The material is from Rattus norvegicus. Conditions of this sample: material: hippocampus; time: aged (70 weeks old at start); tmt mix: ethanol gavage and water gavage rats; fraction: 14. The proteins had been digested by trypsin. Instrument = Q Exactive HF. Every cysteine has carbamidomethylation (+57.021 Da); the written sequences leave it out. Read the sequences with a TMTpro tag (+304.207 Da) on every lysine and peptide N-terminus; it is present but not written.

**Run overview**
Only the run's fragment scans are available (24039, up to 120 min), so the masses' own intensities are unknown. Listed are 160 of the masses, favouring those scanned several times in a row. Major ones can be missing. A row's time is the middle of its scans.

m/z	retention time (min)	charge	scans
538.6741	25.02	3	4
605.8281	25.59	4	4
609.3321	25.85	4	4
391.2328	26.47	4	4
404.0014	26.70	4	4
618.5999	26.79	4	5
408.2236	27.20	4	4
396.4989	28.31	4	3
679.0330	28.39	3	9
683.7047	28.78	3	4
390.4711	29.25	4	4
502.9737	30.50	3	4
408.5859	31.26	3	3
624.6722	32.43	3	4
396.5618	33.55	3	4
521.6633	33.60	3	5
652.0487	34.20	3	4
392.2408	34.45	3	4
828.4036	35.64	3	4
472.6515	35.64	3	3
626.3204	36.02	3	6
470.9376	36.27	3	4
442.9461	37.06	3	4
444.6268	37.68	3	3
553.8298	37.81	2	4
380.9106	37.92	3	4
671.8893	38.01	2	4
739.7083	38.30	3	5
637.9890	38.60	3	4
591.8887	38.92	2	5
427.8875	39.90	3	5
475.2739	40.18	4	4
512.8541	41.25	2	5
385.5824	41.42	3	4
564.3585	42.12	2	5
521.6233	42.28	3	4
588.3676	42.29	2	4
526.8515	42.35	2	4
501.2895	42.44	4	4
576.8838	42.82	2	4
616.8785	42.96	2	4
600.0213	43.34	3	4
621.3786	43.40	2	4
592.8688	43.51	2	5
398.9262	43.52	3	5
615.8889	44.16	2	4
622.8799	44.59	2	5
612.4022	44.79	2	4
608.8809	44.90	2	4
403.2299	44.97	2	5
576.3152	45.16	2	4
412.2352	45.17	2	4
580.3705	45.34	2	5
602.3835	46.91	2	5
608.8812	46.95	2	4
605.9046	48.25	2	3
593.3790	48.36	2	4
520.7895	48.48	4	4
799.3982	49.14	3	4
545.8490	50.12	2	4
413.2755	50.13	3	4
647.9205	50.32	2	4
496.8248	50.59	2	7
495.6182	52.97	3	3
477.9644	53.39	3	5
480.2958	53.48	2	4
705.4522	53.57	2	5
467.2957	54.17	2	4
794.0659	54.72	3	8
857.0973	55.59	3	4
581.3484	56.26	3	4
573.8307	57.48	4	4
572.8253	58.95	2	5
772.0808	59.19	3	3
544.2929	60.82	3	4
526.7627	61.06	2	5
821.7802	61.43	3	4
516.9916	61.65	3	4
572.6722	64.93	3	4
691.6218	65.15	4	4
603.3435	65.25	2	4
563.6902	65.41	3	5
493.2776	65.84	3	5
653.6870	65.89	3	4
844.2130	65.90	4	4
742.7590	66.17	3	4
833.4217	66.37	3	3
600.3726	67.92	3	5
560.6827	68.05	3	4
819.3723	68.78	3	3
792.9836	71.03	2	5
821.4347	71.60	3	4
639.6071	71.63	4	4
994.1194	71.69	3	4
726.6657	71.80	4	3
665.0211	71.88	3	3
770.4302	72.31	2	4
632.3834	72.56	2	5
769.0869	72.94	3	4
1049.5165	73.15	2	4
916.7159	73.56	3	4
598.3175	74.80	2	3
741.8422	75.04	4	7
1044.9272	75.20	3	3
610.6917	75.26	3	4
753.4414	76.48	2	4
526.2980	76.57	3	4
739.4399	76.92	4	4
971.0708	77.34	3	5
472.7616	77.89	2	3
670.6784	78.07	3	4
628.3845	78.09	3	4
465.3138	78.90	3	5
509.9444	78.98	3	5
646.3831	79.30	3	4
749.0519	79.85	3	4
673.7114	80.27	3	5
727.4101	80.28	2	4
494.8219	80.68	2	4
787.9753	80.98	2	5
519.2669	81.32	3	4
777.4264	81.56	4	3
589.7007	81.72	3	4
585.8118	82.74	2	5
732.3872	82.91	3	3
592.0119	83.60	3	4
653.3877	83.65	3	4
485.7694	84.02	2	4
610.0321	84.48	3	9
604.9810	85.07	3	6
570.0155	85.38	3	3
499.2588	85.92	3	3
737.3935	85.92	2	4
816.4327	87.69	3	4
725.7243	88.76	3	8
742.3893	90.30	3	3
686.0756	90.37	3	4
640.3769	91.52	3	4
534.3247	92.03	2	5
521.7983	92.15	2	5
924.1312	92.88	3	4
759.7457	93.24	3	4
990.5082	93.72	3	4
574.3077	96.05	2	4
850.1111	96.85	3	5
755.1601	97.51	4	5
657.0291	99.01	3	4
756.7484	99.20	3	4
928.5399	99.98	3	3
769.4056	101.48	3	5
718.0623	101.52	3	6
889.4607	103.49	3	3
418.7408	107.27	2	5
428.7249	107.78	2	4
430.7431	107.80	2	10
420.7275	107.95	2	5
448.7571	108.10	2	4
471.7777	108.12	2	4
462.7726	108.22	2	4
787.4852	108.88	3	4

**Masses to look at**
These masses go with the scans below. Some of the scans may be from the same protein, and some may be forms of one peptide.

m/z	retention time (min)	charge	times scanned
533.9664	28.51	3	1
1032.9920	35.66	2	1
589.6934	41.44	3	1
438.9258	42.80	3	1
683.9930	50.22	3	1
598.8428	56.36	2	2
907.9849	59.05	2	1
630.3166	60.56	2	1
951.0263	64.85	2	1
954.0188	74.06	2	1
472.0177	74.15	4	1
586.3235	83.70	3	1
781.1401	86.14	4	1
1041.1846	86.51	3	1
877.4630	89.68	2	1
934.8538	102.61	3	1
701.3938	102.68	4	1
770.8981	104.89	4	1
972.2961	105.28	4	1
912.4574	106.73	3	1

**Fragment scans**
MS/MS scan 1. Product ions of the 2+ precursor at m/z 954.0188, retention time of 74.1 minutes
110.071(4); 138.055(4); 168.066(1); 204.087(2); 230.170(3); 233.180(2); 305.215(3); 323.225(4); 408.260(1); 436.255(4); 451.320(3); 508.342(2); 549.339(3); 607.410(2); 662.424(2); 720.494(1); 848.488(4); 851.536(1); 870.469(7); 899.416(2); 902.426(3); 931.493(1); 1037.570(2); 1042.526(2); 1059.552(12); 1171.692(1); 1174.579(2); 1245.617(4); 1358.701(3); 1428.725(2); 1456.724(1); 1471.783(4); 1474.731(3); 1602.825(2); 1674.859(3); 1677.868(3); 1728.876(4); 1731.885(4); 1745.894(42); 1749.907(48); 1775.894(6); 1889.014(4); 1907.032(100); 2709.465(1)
Ion assignments:
451.32 → y1
1037.57 → y6
1174.58 → y7
1245.62 → y8
1358.70 → y9
1471.78 → y10
436.26 → b1
549.34 → b2
662.42 → b3
870.47 → b5
1456.72 → b10
408.26 → a1
1428.73 → a10
1907.03 → precursor
305.22 → tag ion
Candidate: MLLADQGQSWK, carrying a sodium ion in place of a proton (+21.982 Da) at an undetermined site [tentative]
Source protein: Glutathione S-transferase P (Gstp1, P04906), if the peptide is right

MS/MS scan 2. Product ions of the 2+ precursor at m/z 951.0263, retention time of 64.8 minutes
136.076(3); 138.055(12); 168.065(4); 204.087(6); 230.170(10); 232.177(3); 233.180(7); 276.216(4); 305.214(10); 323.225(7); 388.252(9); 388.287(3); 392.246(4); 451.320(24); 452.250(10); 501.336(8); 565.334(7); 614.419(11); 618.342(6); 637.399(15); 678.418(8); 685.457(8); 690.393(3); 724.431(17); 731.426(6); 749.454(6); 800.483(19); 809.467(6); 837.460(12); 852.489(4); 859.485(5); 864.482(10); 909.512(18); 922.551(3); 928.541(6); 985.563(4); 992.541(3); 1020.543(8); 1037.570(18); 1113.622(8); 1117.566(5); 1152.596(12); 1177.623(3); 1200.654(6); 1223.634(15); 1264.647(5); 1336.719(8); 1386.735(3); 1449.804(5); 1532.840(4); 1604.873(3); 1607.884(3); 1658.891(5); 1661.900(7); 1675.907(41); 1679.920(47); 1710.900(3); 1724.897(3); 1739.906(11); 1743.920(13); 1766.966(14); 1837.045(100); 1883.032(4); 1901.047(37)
Ion assignments:
451.32 → y1
637.40 → y2
724.43 → y3
852.49 → y4
909.51 → y5
1037.57 → y6
1152.60 → y7
1223.63 → y8
1336.72 → y9
1449.80 → y10
452.25 → b1
565.33 → b2
678.42 → b3
749.45 → b4
864.48 → b5
992.54 → b6
1177.62 → b8
1264.65 → b9
1020.54 → y6-NH3
501.34 → b2-CH4SO
614.42 → b3-CH4SO
685.46 → b4-CH4SO
800.48 → b5-CH4SO
928.54 → b6-CH4SO
985.56 → b7-CH4SO
1113.62 → b8-CH4SO
1200.65 → b9-CH4SO
1386.74 → b10-CH4SO
1901.05 → precursor
305.21 → tag ion
Candidate: M(+15.99)LLADQGQSWK [firm]
Source protein: Glutathione S-transferase P (Gstp1, P04906)

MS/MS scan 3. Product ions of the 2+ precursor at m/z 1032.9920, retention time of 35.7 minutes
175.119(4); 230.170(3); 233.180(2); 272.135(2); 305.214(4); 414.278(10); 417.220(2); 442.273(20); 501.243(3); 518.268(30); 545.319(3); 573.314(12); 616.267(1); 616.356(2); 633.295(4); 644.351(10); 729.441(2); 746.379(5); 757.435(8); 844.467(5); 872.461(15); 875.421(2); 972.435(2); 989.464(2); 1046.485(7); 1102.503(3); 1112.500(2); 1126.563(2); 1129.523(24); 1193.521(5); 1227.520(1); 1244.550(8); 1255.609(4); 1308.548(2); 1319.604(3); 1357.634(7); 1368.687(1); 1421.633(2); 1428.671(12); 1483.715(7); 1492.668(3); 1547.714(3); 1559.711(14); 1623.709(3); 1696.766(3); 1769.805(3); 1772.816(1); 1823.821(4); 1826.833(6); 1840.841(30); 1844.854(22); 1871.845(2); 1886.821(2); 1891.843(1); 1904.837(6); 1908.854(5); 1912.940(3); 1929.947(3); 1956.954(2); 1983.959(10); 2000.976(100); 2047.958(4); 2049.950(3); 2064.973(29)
Ion assignments:
175.12 → y1
417.22 → y3
518.27 → y4
633.30 → y5
746.38 → y6
875.42 → y7
989.46 → y8
1046.49 → y9
1193.52 → y10
1308.55 → y11
1421.63 → y12
1492.67 → y13
1623.71 → y14
442.27 → b1
573.31 → b2
644.35 → b3
757.44 → b4
872.46 → b5
1319.60 → b9
1547.71 → b11
272.14 → y2-NH3
501.24 → y4-NH3
616.27 → y5-NH3
972.44 → y8-NH3
1129.52 → y10-CH4SO
1244.55 → y11-CH4SO
1357.63 → y12-CH4SO
1428.67 → y13-CH4SO
1559.71 → y14-CH4SO
1126.56 → b8-CH4SO
1255.61 → b9-CH4SO
1368.69 → b10-CH4SO
1483.72 → b11-CH4SO
414.28 → a1
545.32 → a2
616.36 → a3
729.44 → a4
844.47 → a5
2064.97 → precursor
305.21 → tag ion
Candidate: HMALDM(+15.99)GNEIDTQNR [firm]
Source protein: Synaptosomal-associated protein 25 (Snap25, P60881)

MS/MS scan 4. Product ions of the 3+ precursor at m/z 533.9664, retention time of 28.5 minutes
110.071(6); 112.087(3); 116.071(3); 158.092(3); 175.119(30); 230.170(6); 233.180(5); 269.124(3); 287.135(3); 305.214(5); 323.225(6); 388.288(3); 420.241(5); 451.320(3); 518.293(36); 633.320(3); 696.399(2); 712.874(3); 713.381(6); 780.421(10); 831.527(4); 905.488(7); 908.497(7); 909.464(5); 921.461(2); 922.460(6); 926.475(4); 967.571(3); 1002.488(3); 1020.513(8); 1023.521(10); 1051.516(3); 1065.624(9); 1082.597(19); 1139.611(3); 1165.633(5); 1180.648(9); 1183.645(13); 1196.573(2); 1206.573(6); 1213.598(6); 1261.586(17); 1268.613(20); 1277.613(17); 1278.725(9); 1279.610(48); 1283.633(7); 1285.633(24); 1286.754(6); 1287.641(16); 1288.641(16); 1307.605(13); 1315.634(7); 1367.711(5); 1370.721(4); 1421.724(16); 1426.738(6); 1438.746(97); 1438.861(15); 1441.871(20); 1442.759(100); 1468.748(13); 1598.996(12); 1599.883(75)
Ion assignments:
175.12 → y1
518.29 → y4
633.32 → y5
1065.62 → y6
1180.65 → y7
420.24 → b1
967.57 → b3
1082.60 → b4
1183.65 → b5
158.09 → y1-NH3
287.14 → y2-NH3
1165.63 → b5-H2O
1278.73 → b6-H2O
1599.88 → precursor
112.09 → immonium R-NH3
305.21 → tag ion
Candidate: DDKDTIER [firm]
Source protein: Rac family small GTPase 3 (Rac3, M0R5T4)

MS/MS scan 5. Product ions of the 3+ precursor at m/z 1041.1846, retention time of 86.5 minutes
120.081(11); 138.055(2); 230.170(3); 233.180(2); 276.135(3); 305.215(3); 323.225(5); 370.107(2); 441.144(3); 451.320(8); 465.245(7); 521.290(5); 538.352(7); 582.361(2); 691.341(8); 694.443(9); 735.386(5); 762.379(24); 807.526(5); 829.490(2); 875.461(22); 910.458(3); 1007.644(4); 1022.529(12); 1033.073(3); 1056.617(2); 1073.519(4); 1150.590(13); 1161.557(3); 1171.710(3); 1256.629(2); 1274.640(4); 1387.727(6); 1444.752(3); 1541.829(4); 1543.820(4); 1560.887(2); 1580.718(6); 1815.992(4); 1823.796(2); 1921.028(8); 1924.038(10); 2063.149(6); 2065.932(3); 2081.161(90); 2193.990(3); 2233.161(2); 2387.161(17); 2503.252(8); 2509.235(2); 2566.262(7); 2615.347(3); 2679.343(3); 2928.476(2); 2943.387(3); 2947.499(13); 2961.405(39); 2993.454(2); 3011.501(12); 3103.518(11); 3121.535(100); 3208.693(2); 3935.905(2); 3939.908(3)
Ion assignments:
829.49 → y8
1056.62 → y10
1541.83 → y14
2387.16 → y21
735.39 → b4
1580.72 → b11
1823.80 → b13
2065.93 → b15
2193.99 → b16
3121.54 → precursor
305.22 → tag ion
Candidate: VTN(+0.98)DARENEMDENLEQVSGIIGNLR [fair]
Source protein: Synaptosomal-associated protein 25 (Snap25, P60881), if the peptide is right

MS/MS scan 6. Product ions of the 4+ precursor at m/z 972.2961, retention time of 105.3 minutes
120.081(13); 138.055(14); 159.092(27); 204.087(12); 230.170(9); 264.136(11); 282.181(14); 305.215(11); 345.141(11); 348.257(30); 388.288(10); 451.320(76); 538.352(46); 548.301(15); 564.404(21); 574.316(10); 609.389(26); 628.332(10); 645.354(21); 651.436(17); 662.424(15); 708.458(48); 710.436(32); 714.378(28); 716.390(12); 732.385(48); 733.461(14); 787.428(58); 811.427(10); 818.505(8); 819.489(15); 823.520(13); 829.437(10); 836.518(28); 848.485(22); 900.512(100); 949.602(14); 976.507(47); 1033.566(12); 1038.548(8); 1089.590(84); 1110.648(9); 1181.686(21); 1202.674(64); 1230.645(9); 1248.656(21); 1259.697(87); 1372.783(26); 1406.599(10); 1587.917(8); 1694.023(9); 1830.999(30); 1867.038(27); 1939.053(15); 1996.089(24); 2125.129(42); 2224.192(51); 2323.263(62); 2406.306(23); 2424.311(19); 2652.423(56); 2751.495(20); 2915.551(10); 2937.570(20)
Ion assignments:
451.32 → y1
564.40 → y2
651.44 → y3
708.46 → y4
836.52 → y5
949.60 → y6
662.42 → b3
733.46 → b4
848.49 → b5
1033.57 → b7
1248.66 → b9
1867.04 → b11
1996.09 → b12
2125.13 → b13
2224.19 → b14
2323.26 → b15
2424.31 → b16
2652.42 → b18
2751.50 → b19
2937.57 → b20
818.51 → y5-H2O
819.49 → y5-NH3
1230.65 → b9-H2O
2406.31 → b16-H2O
159.09 → immonium W
305.22 → tag ion
Candidate: MLLADQGQSWKEEVVTIDVWLQGSLK [firm]
Source protein: Glutathione S-transferase P (Gstp1, P04906)

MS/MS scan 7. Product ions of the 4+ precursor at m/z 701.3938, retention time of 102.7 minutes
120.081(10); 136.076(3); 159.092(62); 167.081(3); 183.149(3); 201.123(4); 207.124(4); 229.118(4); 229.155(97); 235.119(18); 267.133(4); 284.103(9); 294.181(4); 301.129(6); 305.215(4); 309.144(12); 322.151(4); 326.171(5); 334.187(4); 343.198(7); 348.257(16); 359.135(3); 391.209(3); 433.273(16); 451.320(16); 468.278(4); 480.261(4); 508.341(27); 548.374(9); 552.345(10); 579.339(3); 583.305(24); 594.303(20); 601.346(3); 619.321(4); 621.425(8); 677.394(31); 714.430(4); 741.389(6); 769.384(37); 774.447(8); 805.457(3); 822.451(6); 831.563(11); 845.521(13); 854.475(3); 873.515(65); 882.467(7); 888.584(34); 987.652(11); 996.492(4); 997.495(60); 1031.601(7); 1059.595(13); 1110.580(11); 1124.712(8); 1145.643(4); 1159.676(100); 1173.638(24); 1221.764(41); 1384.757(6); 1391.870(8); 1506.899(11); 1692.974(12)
Ion assignments:
451.32 → y1
508.34 → y2
621.43 → y3
831.56 → y5
888.58 → y6
987.65 → y7
1124.71 → y8
1221.76 → y9
1391.87 → y11
1506.90 → y12
1692.97 → y13
468.28 → b1
583.31 → b2
769.38 → b3
882.47 → b4
997.50 → b5
1110.58 → b6
741.39 → a3
854.48 → a4
201.12 → int. LD-CO
207.12 → int. PH-CO
229.12 → int. LD
235.12 → int. PH
334.19 → int. PHV
359.14 → int. WDG
391.21 → int. PHVG
601.35 → int. PHVGPL
136.08 → immonium Y
159.09 → immonium W
305.22 → tag ion
Candidate: YDWLDIWDGIPHVGPLIGK [firm]
Source protein: Neuropilin-2 (Nrp2, O35276)

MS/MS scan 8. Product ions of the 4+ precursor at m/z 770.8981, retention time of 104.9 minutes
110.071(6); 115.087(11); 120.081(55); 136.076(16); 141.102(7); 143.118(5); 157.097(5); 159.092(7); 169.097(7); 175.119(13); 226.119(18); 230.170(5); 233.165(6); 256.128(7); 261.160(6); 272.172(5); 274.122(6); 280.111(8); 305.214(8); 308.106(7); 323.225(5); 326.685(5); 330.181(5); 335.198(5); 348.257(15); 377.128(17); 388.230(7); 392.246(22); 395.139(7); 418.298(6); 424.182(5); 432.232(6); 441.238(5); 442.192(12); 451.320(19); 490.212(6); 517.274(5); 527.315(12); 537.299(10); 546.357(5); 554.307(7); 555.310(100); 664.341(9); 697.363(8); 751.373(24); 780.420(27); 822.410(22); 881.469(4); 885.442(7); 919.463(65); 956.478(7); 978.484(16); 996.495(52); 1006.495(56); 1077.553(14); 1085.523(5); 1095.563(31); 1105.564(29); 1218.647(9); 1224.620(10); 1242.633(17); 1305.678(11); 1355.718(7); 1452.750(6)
Ion assignments:
175.12 → y1
388.23 → y3
517.27 → y4
664.34 → y5
751.37 → y6
822.41 → y7
919.46 → y8
1006.50 → y9
1105.56 → y10
1218.65 → y11
1305.68 → y12
1452.75 → y13
392.25 → b1
555.31 → b2
780.42 → b4
881.47 → b5
996.50 → b6
1095.56 → b7
1242.63 → b8
1355.72 → b9
537.30 → b2-H2O
978.48 → b6-H2O
1077.55 → b7-H2O
1224.62 → b8-H2O
527.32 → a2
141.10 → int. PA-CO
169.10 → int. PA
226.12 → int. PQ
233.17 → int. FL-CO
256.13 → int. SPA
261.16 → int. FL
274.12 → int. IC
280.11 → int. CF-CO
308.11 → int. CF
377.13 → int. CFS-H2O
395.14 → int. CFS
442.19 → int. PQTD
120.08 → immonium F
136.08 → immonium Y
305.21 → tag ion
Candidate: SYPQTDVFLICFSLVSPASFENVR [firm]
Source protein: Rac family small GTPase 3 (Rac3, M0R5T4)

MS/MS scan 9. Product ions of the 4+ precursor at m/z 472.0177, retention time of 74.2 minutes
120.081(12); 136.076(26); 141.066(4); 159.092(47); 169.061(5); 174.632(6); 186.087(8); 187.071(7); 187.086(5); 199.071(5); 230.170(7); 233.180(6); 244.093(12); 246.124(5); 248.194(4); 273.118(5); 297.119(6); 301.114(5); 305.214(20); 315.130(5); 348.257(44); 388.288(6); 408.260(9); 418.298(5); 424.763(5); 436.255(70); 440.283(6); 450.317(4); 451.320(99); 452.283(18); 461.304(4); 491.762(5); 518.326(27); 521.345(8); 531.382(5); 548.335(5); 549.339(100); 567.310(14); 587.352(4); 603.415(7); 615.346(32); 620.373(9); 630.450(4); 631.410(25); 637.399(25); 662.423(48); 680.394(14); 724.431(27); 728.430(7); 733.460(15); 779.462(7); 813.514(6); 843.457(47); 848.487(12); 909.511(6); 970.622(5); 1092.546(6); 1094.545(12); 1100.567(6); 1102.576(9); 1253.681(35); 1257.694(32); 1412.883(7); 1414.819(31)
Against scan 2, this peptide measures about 16.00 Da lighter. Recurring here: scan 2's y1, y2, y3 and y5. Shifted by that mass: scan 2's b1 to 436.26, b2 to 549.34, b3 to 662.42, b4 to 733.46, b5 to 848.49.
Ion assignments:
451.32 → y1
637.40 → y2
724.43 → y3
909.51 → y5
436.26 → b1
549.34 → b2
662.42 → b3
733.46 → b4
848.49 → b5
620.37 → y2-NH3
408.26 → a1
521.35 → a2
186.09 → int. QG
187.07 → int. AD
244.09 → int. DQ
273.12 → int. GQS
301.11 → int. DQG
315.13 → int. ADQ
159.09 → immonium W
305.21 → tag ion
Candidate: MLLADQGQSWK [firm]
Source protein: Glutathione S-transferase P (Gstp1, P04906)

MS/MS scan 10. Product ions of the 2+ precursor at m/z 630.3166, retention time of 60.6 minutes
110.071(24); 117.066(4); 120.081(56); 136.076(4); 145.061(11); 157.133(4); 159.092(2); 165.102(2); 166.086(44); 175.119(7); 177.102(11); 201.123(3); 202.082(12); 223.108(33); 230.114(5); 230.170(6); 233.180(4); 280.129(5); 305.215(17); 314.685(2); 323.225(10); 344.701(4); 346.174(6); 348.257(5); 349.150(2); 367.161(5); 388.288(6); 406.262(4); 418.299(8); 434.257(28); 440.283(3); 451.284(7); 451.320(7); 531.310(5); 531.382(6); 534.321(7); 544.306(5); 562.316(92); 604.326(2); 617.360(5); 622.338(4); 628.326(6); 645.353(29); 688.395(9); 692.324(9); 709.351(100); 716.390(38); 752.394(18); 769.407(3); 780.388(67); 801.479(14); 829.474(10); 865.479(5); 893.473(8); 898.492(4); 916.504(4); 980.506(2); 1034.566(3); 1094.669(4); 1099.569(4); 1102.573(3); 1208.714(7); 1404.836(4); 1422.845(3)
Ion assignments:
166.09 → y1
223.11 → y2
280.13 → y3
367.16 → y4
434.26 → b1
562.32 → b2
709.35 → b3
780.39 → b4
893.47 → b5
980.51 → b6
349.15 → y4-H2O
544.31 → b2-H2O
645.35 → b3-CH4SO
692.32 → b3-NH3
716.39 → b4-CH4SO
829.47 → b5-CH4SO
916.50 → b6-CH4SO
406.26 → a1
534.32 → a2
752.39 → a4
865.48 → a5
117.07 → int. SG-CO
145.06 → int. SG
201.12 → int. IS
202.08 → int. SGG
120.08 → immonium F
305.22 → tag ion
Candidate: EQM(+15.99)AISGGF [firm]
Source protein: Synaptosomal-associated protein 25 (Snap25, P60881)

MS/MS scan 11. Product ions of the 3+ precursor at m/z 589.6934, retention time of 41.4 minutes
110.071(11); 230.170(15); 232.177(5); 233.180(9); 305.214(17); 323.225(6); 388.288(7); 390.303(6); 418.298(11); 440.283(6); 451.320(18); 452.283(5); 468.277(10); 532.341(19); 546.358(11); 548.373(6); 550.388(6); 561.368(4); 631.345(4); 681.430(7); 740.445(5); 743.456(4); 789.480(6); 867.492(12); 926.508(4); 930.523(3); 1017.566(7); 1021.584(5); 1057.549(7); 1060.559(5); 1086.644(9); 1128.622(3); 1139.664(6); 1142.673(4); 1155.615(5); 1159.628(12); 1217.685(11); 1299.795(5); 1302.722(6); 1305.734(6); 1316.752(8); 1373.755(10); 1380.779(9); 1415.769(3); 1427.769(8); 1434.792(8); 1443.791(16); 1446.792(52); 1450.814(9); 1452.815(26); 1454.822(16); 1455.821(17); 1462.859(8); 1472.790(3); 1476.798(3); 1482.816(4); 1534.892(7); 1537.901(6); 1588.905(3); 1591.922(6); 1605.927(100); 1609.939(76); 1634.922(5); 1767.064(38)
Ion assignments:
451.32 → y1
550.39 → y2
681.43 → y3
867.49 → y5
1299.80 → y6
468.28 → b1
1086.64 → b4
1217.69 → b5
1316.75 → b6
440.28 → a1
1767.06 → precursor
305.21 → tag ion
Candidate: YKGEMVK [good]
Source protein: mRNA (2'-O-methyladenosine-N(6)-)-methyltransferase (Pcif1, A6JXC6)

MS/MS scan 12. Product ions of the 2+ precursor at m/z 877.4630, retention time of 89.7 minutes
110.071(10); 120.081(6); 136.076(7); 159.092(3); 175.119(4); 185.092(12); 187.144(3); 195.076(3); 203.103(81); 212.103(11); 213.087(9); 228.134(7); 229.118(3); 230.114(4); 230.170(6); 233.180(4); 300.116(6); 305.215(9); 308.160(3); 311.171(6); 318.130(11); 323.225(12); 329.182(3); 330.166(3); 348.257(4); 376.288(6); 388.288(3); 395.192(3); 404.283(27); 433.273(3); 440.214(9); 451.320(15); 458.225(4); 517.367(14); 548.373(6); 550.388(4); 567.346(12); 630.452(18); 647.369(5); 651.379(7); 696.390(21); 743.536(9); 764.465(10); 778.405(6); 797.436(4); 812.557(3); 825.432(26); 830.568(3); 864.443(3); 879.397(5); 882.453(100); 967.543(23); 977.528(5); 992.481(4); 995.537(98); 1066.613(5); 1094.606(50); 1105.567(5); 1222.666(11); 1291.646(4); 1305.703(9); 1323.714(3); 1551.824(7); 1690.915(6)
Ion assignments:
203.10 → y2
318.13 → y3
404.28 → b1
567.35 → b2
696.39 → b3
825.43 → b4
882.45 → b5
995.54 → b6
1094.61 → b7
1222.67 → b8
1323.71 → b9
1551.82 → b11
185.09 → y2-H2O
300.12 → y3-H2O
864.44 → b5-H2O
977.53 → b6-H2O
1305.70 → b9-H2O
376.29 → a1
797.44 → a4
967.54 → a6
1066.61 → a7
212.10 → int. QT-H2O
213.09 → int. DP
228.13 → int. VQ
229.12 → int. LD
230.11 → int. QT
311.17 → int. VQT-H2O
329.18 → int. VQT
330.17 → int. TLD
458.23 → int. QTLD
136.08 → immonium Y
305.22 → tag ion
Candidate: VYEEGLVQTLDPS [firm]
Source protein: protein-tyrosine-phosphatase (Ptpn3, A0ABK0L0K4)

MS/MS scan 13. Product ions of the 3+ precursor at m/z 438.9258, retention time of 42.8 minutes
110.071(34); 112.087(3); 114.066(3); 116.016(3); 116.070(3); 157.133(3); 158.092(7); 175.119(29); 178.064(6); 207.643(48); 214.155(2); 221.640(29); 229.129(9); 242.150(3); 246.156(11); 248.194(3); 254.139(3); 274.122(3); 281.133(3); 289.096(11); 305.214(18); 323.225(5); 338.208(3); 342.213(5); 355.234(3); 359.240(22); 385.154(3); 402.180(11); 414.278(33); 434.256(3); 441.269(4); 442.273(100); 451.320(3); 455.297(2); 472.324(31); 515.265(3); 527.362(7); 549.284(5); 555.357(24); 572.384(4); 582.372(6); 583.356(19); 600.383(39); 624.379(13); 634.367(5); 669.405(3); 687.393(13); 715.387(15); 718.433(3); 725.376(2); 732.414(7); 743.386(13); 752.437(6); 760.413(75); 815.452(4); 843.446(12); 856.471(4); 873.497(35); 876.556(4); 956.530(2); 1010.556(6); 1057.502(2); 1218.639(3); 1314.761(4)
Ion assignments:
175.12 → y1
246.16 → y2
359.24 → y3
472.32 → y4
600.38 → y5
760.41 → y6
873.50 → y7
442.27 → b1
221.64 → b1++
555.36 → b2
715.39 → b3
843.45 → b4
956.53 → b5
158.09 → y1-NH3
229.13 → y2-NH3
342.21 → y3-NH3
455.30 → y4-NH3
583.36 → y5-NH3
743.39 → y6-NH3
856.47 → y7-NH3
414.28 → a1
527.36 → a2
687.39 → a3
815.45 → a4
1314.76 → precursor
214.16 → int. QL-CO
242.15 → int. QL
274.12 → int. LC
289.10 → int. CQ
355.23 → int. QLL
402.18 → int. LCQ
515.27 → int. LCQL
110.07 → immonium H
112.09 → immonium R-NH3
305.21 → tag ion
Candidate: HLCQLLAR [firm]
Source protein: F-box and leucine-rich repeat protein 18 (Fbxl18, D3ZU50)

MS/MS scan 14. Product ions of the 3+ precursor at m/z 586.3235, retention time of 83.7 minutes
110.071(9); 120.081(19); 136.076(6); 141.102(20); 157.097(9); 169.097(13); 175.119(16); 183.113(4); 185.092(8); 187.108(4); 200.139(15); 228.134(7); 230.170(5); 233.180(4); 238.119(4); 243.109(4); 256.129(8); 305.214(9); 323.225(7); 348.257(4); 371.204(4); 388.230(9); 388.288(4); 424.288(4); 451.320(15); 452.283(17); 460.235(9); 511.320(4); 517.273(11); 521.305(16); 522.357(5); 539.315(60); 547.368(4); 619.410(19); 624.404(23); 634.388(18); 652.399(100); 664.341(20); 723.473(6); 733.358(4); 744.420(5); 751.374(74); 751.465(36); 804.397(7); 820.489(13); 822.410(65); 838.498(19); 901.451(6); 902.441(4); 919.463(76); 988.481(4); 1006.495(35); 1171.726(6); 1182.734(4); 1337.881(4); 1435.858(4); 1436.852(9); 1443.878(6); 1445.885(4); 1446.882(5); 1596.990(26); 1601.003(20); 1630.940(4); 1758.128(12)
Relative to scan 8, this peptide measures about 1323.61 Da lighter. The peaks in common include scan 8's y1, y3, y4, y5, y6, y7, y8 and y9.
Ion assignments:
175.12 → y1
388.23 → y3
517.27 → y4
664.34 → y5
751.37 → y6
822.41 → y7
919.46 → y8
460.24 → y8++
1006.50 → y9
452.28 → b1
539.32 → b2
652.40 → b3
751.47 → b4
838.50 → b5
371.20 → y3-NH3
733.36 → y6-H2O
804.40 → y7-H2O
901.45 → y8-H2O
902.44 → y8-NH3
988.48 → y9-H2O
521.31 → b2-H2O
634.39 → b3-H2O
820.49 → b5-H2O
424.29 → a1
511.32 → a2
624.40 → a3
723.47 → a4
141.10 → int. PA-CO
157.10 → int. SP-CO
169.10 → int. PA
185.09 → int. SP
187.11 → int. VS
238.12 → int. SPA-H2O
256.13 → int. SPA
120.08 → immonium F
305.21 → tag ion
Candidate: FSLVSPASFENVR [firm]
Source protein: Rac family small GTPase 3 (Rac3, M0R5T4)

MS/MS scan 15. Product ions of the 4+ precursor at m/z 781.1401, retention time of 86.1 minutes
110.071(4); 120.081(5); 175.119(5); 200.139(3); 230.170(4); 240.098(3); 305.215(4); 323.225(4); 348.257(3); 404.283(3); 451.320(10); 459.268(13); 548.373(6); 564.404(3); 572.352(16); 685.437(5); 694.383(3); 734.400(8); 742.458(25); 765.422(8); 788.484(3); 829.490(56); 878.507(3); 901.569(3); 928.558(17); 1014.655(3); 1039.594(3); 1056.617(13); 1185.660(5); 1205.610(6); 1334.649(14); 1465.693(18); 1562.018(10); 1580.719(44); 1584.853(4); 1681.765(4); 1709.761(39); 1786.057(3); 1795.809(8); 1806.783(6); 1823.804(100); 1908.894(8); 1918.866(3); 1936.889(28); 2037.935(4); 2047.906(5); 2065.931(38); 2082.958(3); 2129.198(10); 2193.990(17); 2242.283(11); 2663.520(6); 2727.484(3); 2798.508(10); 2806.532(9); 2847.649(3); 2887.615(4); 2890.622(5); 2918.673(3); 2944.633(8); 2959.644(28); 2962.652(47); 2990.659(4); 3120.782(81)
Ion assignments:
175.12 → y1
459.27 → y4
572.35 → y5
685.44 → y6
742.46 → y7
829.49 → y8
928.56 → y9
1056.62 → y10
1185.66 → y11
404.28 → b1
734.40 → b4
1205.61 → b8
1334.65 → b9
1465.69 → b10
1580.72 → b11
1709.76 → b12
1823.80 → b13
1936.89 → b14
2065.93 → b15
2193.99 → b16
1039.59 → y10-NH3
1806.78 → b13-NH3
1918.87 → b14-H2O
2047.91 → b15-H2O
1681.77 → a12
1795.81 → a13
1908.89 → a14
2037.94 → a15
305.22 → tag ion
Candidate: VTNDAREN(+0.98)EMDENLEQVSGIIGNLR [good]
Source protein: Synaptosomal-associated protein 25 (Snap25, P60881)

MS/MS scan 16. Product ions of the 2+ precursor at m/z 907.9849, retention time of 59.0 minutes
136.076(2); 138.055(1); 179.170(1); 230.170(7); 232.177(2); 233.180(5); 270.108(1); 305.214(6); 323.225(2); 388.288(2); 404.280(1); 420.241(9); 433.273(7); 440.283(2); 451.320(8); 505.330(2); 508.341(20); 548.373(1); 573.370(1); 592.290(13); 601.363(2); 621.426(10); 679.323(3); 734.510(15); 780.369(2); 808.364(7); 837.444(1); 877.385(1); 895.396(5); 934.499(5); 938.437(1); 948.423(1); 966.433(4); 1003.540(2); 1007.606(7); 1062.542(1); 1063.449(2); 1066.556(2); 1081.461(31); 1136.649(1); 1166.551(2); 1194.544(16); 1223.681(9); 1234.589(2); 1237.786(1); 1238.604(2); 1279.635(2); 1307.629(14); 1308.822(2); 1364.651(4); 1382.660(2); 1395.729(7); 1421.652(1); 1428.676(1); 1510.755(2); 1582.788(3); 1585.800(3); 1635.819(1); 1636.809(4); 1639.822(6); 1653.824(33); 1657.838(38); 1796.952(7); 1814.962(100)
Ion assignments:
451.32 → y1
508.34 → y2
621.43 → y3
734.51 → y4
1007.61 → y7
1136.65 → y8
1223.68 → y9
1395.73 → y11
420.24 → b1
592.29 → b3
679.32 → b4
808.36 → b5
895.40 → b6
966.43 → b7
1081.46 → b8
1194.54 → b9
1307.63 → b10
1364.65 → b11
877.39 → b6-H2O
948.42 → b7-H2O
1063.45 → b8-H2O
780.37 → a5
938.44 → a7
1166.55 → a9
1279.64 → a10
1814.96 → precursor
305.21 → tag ion
Candidate: DGDSESADLLGK [firm]
Source protein: Neuropilin-2 (Nrp2, O35276)

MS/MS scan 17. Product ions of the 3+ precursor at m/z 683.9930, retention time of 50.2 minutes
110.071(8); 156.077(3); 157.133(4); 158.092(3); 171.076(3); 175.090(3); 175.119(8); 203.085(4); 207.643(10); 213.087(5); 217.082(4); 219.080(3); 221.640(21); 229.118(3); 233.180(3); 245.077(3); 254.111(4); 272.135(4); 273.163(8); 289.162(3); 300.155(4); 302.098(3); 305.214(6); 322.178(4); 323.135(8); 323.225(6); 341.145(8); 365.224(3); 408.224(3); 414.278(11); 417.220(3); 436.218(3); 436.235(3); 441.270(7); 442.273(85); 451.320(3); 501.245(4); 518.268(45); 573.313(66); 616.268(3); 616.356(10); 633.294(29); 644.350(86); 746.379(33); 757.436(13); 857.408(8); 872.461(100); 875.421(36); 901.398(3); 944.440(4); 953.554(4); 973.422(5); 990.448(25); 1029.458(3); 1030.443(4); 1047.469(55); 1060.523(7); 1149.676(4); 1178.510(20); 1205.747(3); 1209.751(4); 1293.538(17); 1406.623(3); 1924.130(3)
Compared with scan 3, this peptide measures about 15.01 Da lighter. Recurring here: that scan's b4, b5, y1, y3, y4, y5, y6 and y7. Moved by the same mass: scan 3's y10 to 1178.51, y11 to 1293.54, y12 to 1406.62.
Ion assignments:
175.12 → y1
289.16 → y2
417.22 → y3
518.27 → y4
633.29 → y5
746.38 → y6
875.42 → y7
990.45 → y8
1047.47 → y9
1178.51 → y10
1293.54 → y11
1406.62 → y12
442.27 → b1
221.64 → b1++
573.31 → b2
644.35 → b3
757.44 → b4
872.46 → b5
1060.52 → b7
158.09 → y1-NH3
272.14 → y2-NH3
501.25 → y4-NH3
616.27 → y5-NH3
857.41 → y7-H2O
973.42 → y8-NH3
1029.46 → y9-H2O
1030.44 → y9-NH3
414.28 → a1
616.36 → a3
175.09 → int. MA-CO
203.09 → int. MA
217.08 → int. DT
229.12 → int. LD
245.08 → int. N(+0.98)E
300.16 → int. ALD
302.10 → int. GN(+0.98)E
110.07 → immonium H
305.21 → tag ion
Candidate: HMALDMGN(+0.98)EIDTQNR [firm]
Source protein: Synaptosomal-associated protein 25 (Snap25, P60881)

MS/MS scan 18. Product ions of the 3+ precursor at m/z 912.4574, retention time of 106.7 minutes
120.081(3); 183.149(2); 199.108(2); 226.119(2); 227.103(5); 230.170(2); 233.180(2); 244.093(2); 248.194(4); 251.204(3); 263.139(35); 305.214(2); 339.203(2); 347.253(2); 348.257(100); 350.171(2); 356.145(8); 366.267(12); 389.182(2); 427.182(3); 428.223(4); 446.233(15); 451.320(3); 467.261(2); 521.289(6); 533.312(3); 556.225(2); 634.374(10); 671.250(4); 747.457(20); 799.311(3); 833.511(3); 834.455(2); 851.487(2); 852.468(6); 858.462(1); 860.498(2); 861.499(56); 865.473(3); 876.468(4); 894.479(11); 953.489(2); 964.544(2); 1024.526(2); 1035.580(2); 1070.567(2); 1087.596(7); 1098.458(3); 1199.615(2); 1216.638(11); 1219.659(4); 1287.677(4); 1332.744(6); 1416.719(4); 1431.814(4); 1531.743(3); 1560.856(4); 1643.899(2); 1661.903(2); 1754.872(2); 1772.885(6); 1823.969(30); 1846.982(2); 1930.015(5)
Ion assignments:
263.14 → y2
350.17 → y3
521.29 → b2
634.37 → b3
747.46 → b4
861.50 → b5
1087.60 → b7
1216.64 → b8
1287.68 → b9
1416.72 → b10
1531.74 → b11
1772.89 → b13
389.18 → y4-H2O
1070.57 → b7-NH3
1199.62 → b8-NH3
1754.87 → b13-H2O
356.15 → int. PEE
427.18 → int. PEEA
556.23 → int. PEEAE
671.25 → int. PEEAED
120.08 → immonium F
305.21 → tag ion
Candidate: TDLLNPEEAEDQLADIASVGSPF [firm]
Source protein: Voltage-dependent P/Q-type calcium channel subunit alpha-1A (Cacna1a, P54282)

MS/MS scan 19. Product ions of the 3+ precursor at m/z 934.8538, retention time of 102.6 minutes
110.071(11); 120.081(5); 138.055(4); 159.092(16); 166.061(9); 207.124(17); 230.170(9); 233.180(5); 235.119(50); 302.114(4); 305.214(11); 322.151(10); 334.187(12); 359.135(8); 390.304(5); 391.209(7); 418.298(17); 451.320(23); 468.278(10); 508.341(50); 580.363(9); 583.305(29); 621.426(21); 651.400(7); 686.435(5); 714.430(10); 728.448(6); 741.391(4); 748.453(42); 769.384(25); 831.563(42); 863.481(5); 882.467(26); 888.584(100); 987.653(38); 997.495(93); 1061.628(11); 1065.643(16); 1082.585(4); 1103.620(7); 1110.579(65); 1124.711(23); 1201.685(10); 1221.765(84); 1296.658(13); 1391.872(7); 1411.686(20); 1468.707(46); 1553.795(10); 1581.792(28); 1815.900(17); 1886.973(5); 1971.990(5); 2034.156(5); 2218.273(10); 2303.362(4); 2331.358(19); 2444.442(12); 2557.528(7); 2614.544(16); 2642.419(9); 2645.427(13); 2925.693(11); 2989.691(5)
The same neutral mass as scan 7, in a different charge state and at about the same time. Recurring here: that scan's y2, y3, y5, y6, y7, y8, y9 and y11.
Ion assignments:
451.32 → y1
508.34 → y2
621.43 → y3
831.56 → y5
888.58 → y6
987.65 → y7
1124.71 → y8
1221.77 → y9
1391.87 → y11
2034.16 → y16
468.28 → b1
583.31 → b2
769.38 → b3
882.47 → b4
997.50 → b5
1110.58 → b6
1296.66 → b7
1411.69 → b8
1468.71 → b9
1581.79 → b10
1815.90 → b12
1971.99 → b14
741.39 → a3
1082.59 → a6
1553.80 → a10
207.12 → int. PH-CO
235.12 → int. PH
302.11 → int. DW
334.19 → int. PHV
359.14 → int. WDG
391.21 → int. PHVG
110.07 → immonium H
159.09 → immonium W
305.21 → tag ion
Candidate: YDWLDIWDGIPHVGPLIGK [firm]
Source protein: Neuropilin-2 (Nrp2, O35276)

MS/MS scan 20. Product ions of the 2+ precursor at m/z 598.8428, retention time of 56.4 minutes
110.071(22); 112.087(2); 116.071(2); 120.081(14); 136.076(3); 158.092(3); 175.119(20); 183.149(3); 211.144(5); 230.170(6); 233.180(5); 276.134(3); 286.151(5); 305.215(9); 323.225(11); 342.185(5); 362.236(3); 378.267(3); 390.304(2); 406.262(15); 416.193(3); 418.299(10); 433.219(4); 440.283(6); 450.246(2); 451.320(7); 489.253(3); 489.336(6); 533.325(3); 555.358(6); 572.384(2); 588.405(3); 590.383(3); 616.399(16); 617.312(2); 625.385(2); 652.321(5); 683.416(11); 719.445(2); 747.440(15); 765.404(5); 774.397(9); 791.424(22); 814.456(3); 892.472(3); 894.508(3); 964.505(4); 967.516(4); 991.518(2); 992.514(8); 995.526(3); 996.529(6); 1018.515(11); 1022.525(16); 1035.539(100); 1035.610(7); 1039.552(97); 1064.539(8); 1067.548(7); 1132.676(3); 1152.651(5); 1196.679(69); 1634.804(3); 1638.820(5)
Ion assignments:
175.12 → y1
450.25 → y3
791.42 → y6
406.26 → b1
616.40 → b3
747.44 → b4
894.51 → b5
158.09 → y1-NH3
286.15 → y2-NH3
433.22 → y3-NH3
774.40 → y6-NH3
378.27 → a1
588.41 → a3
719.45 → a4
1196.68 → precursor
342.19 → int. PLM
489.25 → int. PLMF
617.31 → int. PLMFQ
112.09 → immonium R-NH3
120.08 → immonium F
305.22 → tag ion
Candidate: TPLMFQR [firm]
Source protein: Voltage-dependent P/Q-type calcium channel subunit alpha-1A (Cacna1a, P54282) (or a close relative)

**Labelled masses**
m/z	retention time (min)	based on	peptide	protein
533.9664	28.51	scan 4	DDKDTIER	Rac3
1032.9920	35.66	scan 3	HMALDM(+15.99)GNEIDTQNR	Snap25
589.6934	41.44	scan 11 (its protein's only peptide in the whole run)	YKGEMVK	Pcif1 (rests on one peptide)
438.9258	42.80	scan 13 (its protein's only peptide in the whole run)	HLCQLLAR	Fbxl18 (rests on one peptide)
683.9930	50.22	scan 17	HMALDMGN(+0.98)EIDTQNR	Snap25
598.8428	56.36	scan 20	TPLMFQR	Cacna1a (or a close relative)
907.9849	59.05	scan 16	DGDSESADLLGK	Nrp2
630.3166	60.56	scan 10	EQM(+15.99)AISGGF	Snap25
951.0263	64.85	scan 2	M(+15.99)LLADQGQSWK	Gstp1
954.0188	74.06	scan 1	MLLADQGQSWK plus a sodium ion in place of a proton (+21.982 Da), site not determined (only a guess)	Gstp1, if the peptide is right
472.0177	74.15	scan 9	MLLADQGQSWK	Gstp1
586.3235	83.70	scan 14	FSLVSPASFENVR	Rac3
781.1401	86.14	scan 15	VTNDAREN(+0.98)EMDENLEQVSGIIGNLR	Snap25
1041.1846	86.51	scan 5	VTN(+0.98)DARENEMDENLEQVSGIIGNLR (uncertain)	Snap25, if the peptide is right
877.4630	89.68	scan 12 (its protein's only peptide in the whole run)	VYEEGLVQTLDPS	Ptpn3 (rests on one peptide)
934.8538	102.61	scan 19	YDWLDIWDGIPHVGPLIGK	Nrp2
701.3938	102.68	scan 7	YDWLDIWDGIPHVGPLIGK	Nrp2
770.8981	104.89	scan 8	SYPQTDVFLICFSLVSPASFENVR	Rac3
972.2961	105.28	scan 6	MLLADQGQSWKEEVVTIDVWLQGSLK	Gstp1
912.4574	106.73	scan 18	TDLLNPEEAEDQLADIASVGSPF	Cacna1a

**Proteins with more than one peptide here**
- Scans 2, 6 and 9: 2 peptides of Glutathione S-transferase P (Gstp1, P04906). These scans cover residues 20-45 of its 210 residues. Scan 1 may belong here too.
- Scans 3, 10, 15 and 17: 3 peptides of Synaptosomal-associated protein 25 (Snap25, P60881). These scans cover residues 125-133 and 137-176 of its 206 residues. Scan 5 may belong here too.
- Scans 4, 8 and 14: 3 peptides of Rac family small GTPase 3 (Rac3, M0R5T4). These scans cover residues 71-94 and 121-128 of its 192 residues.
- Scans 7, 16 and 19: 2 peptides of Neuropilin-2 (Nrp2, O35276). These scans cover residues 92-103 and 210-228 of its 925 residues.
- Scans 18 and 20: 2 peptides of Voltage-dependent P/Q-type calcium channel subunit alpha-1A (Cacna1a, P54282). These scans cover residues 433-455 and 1935-1941 of its 2212 residues. 1 of the peptides could also come from a close relative.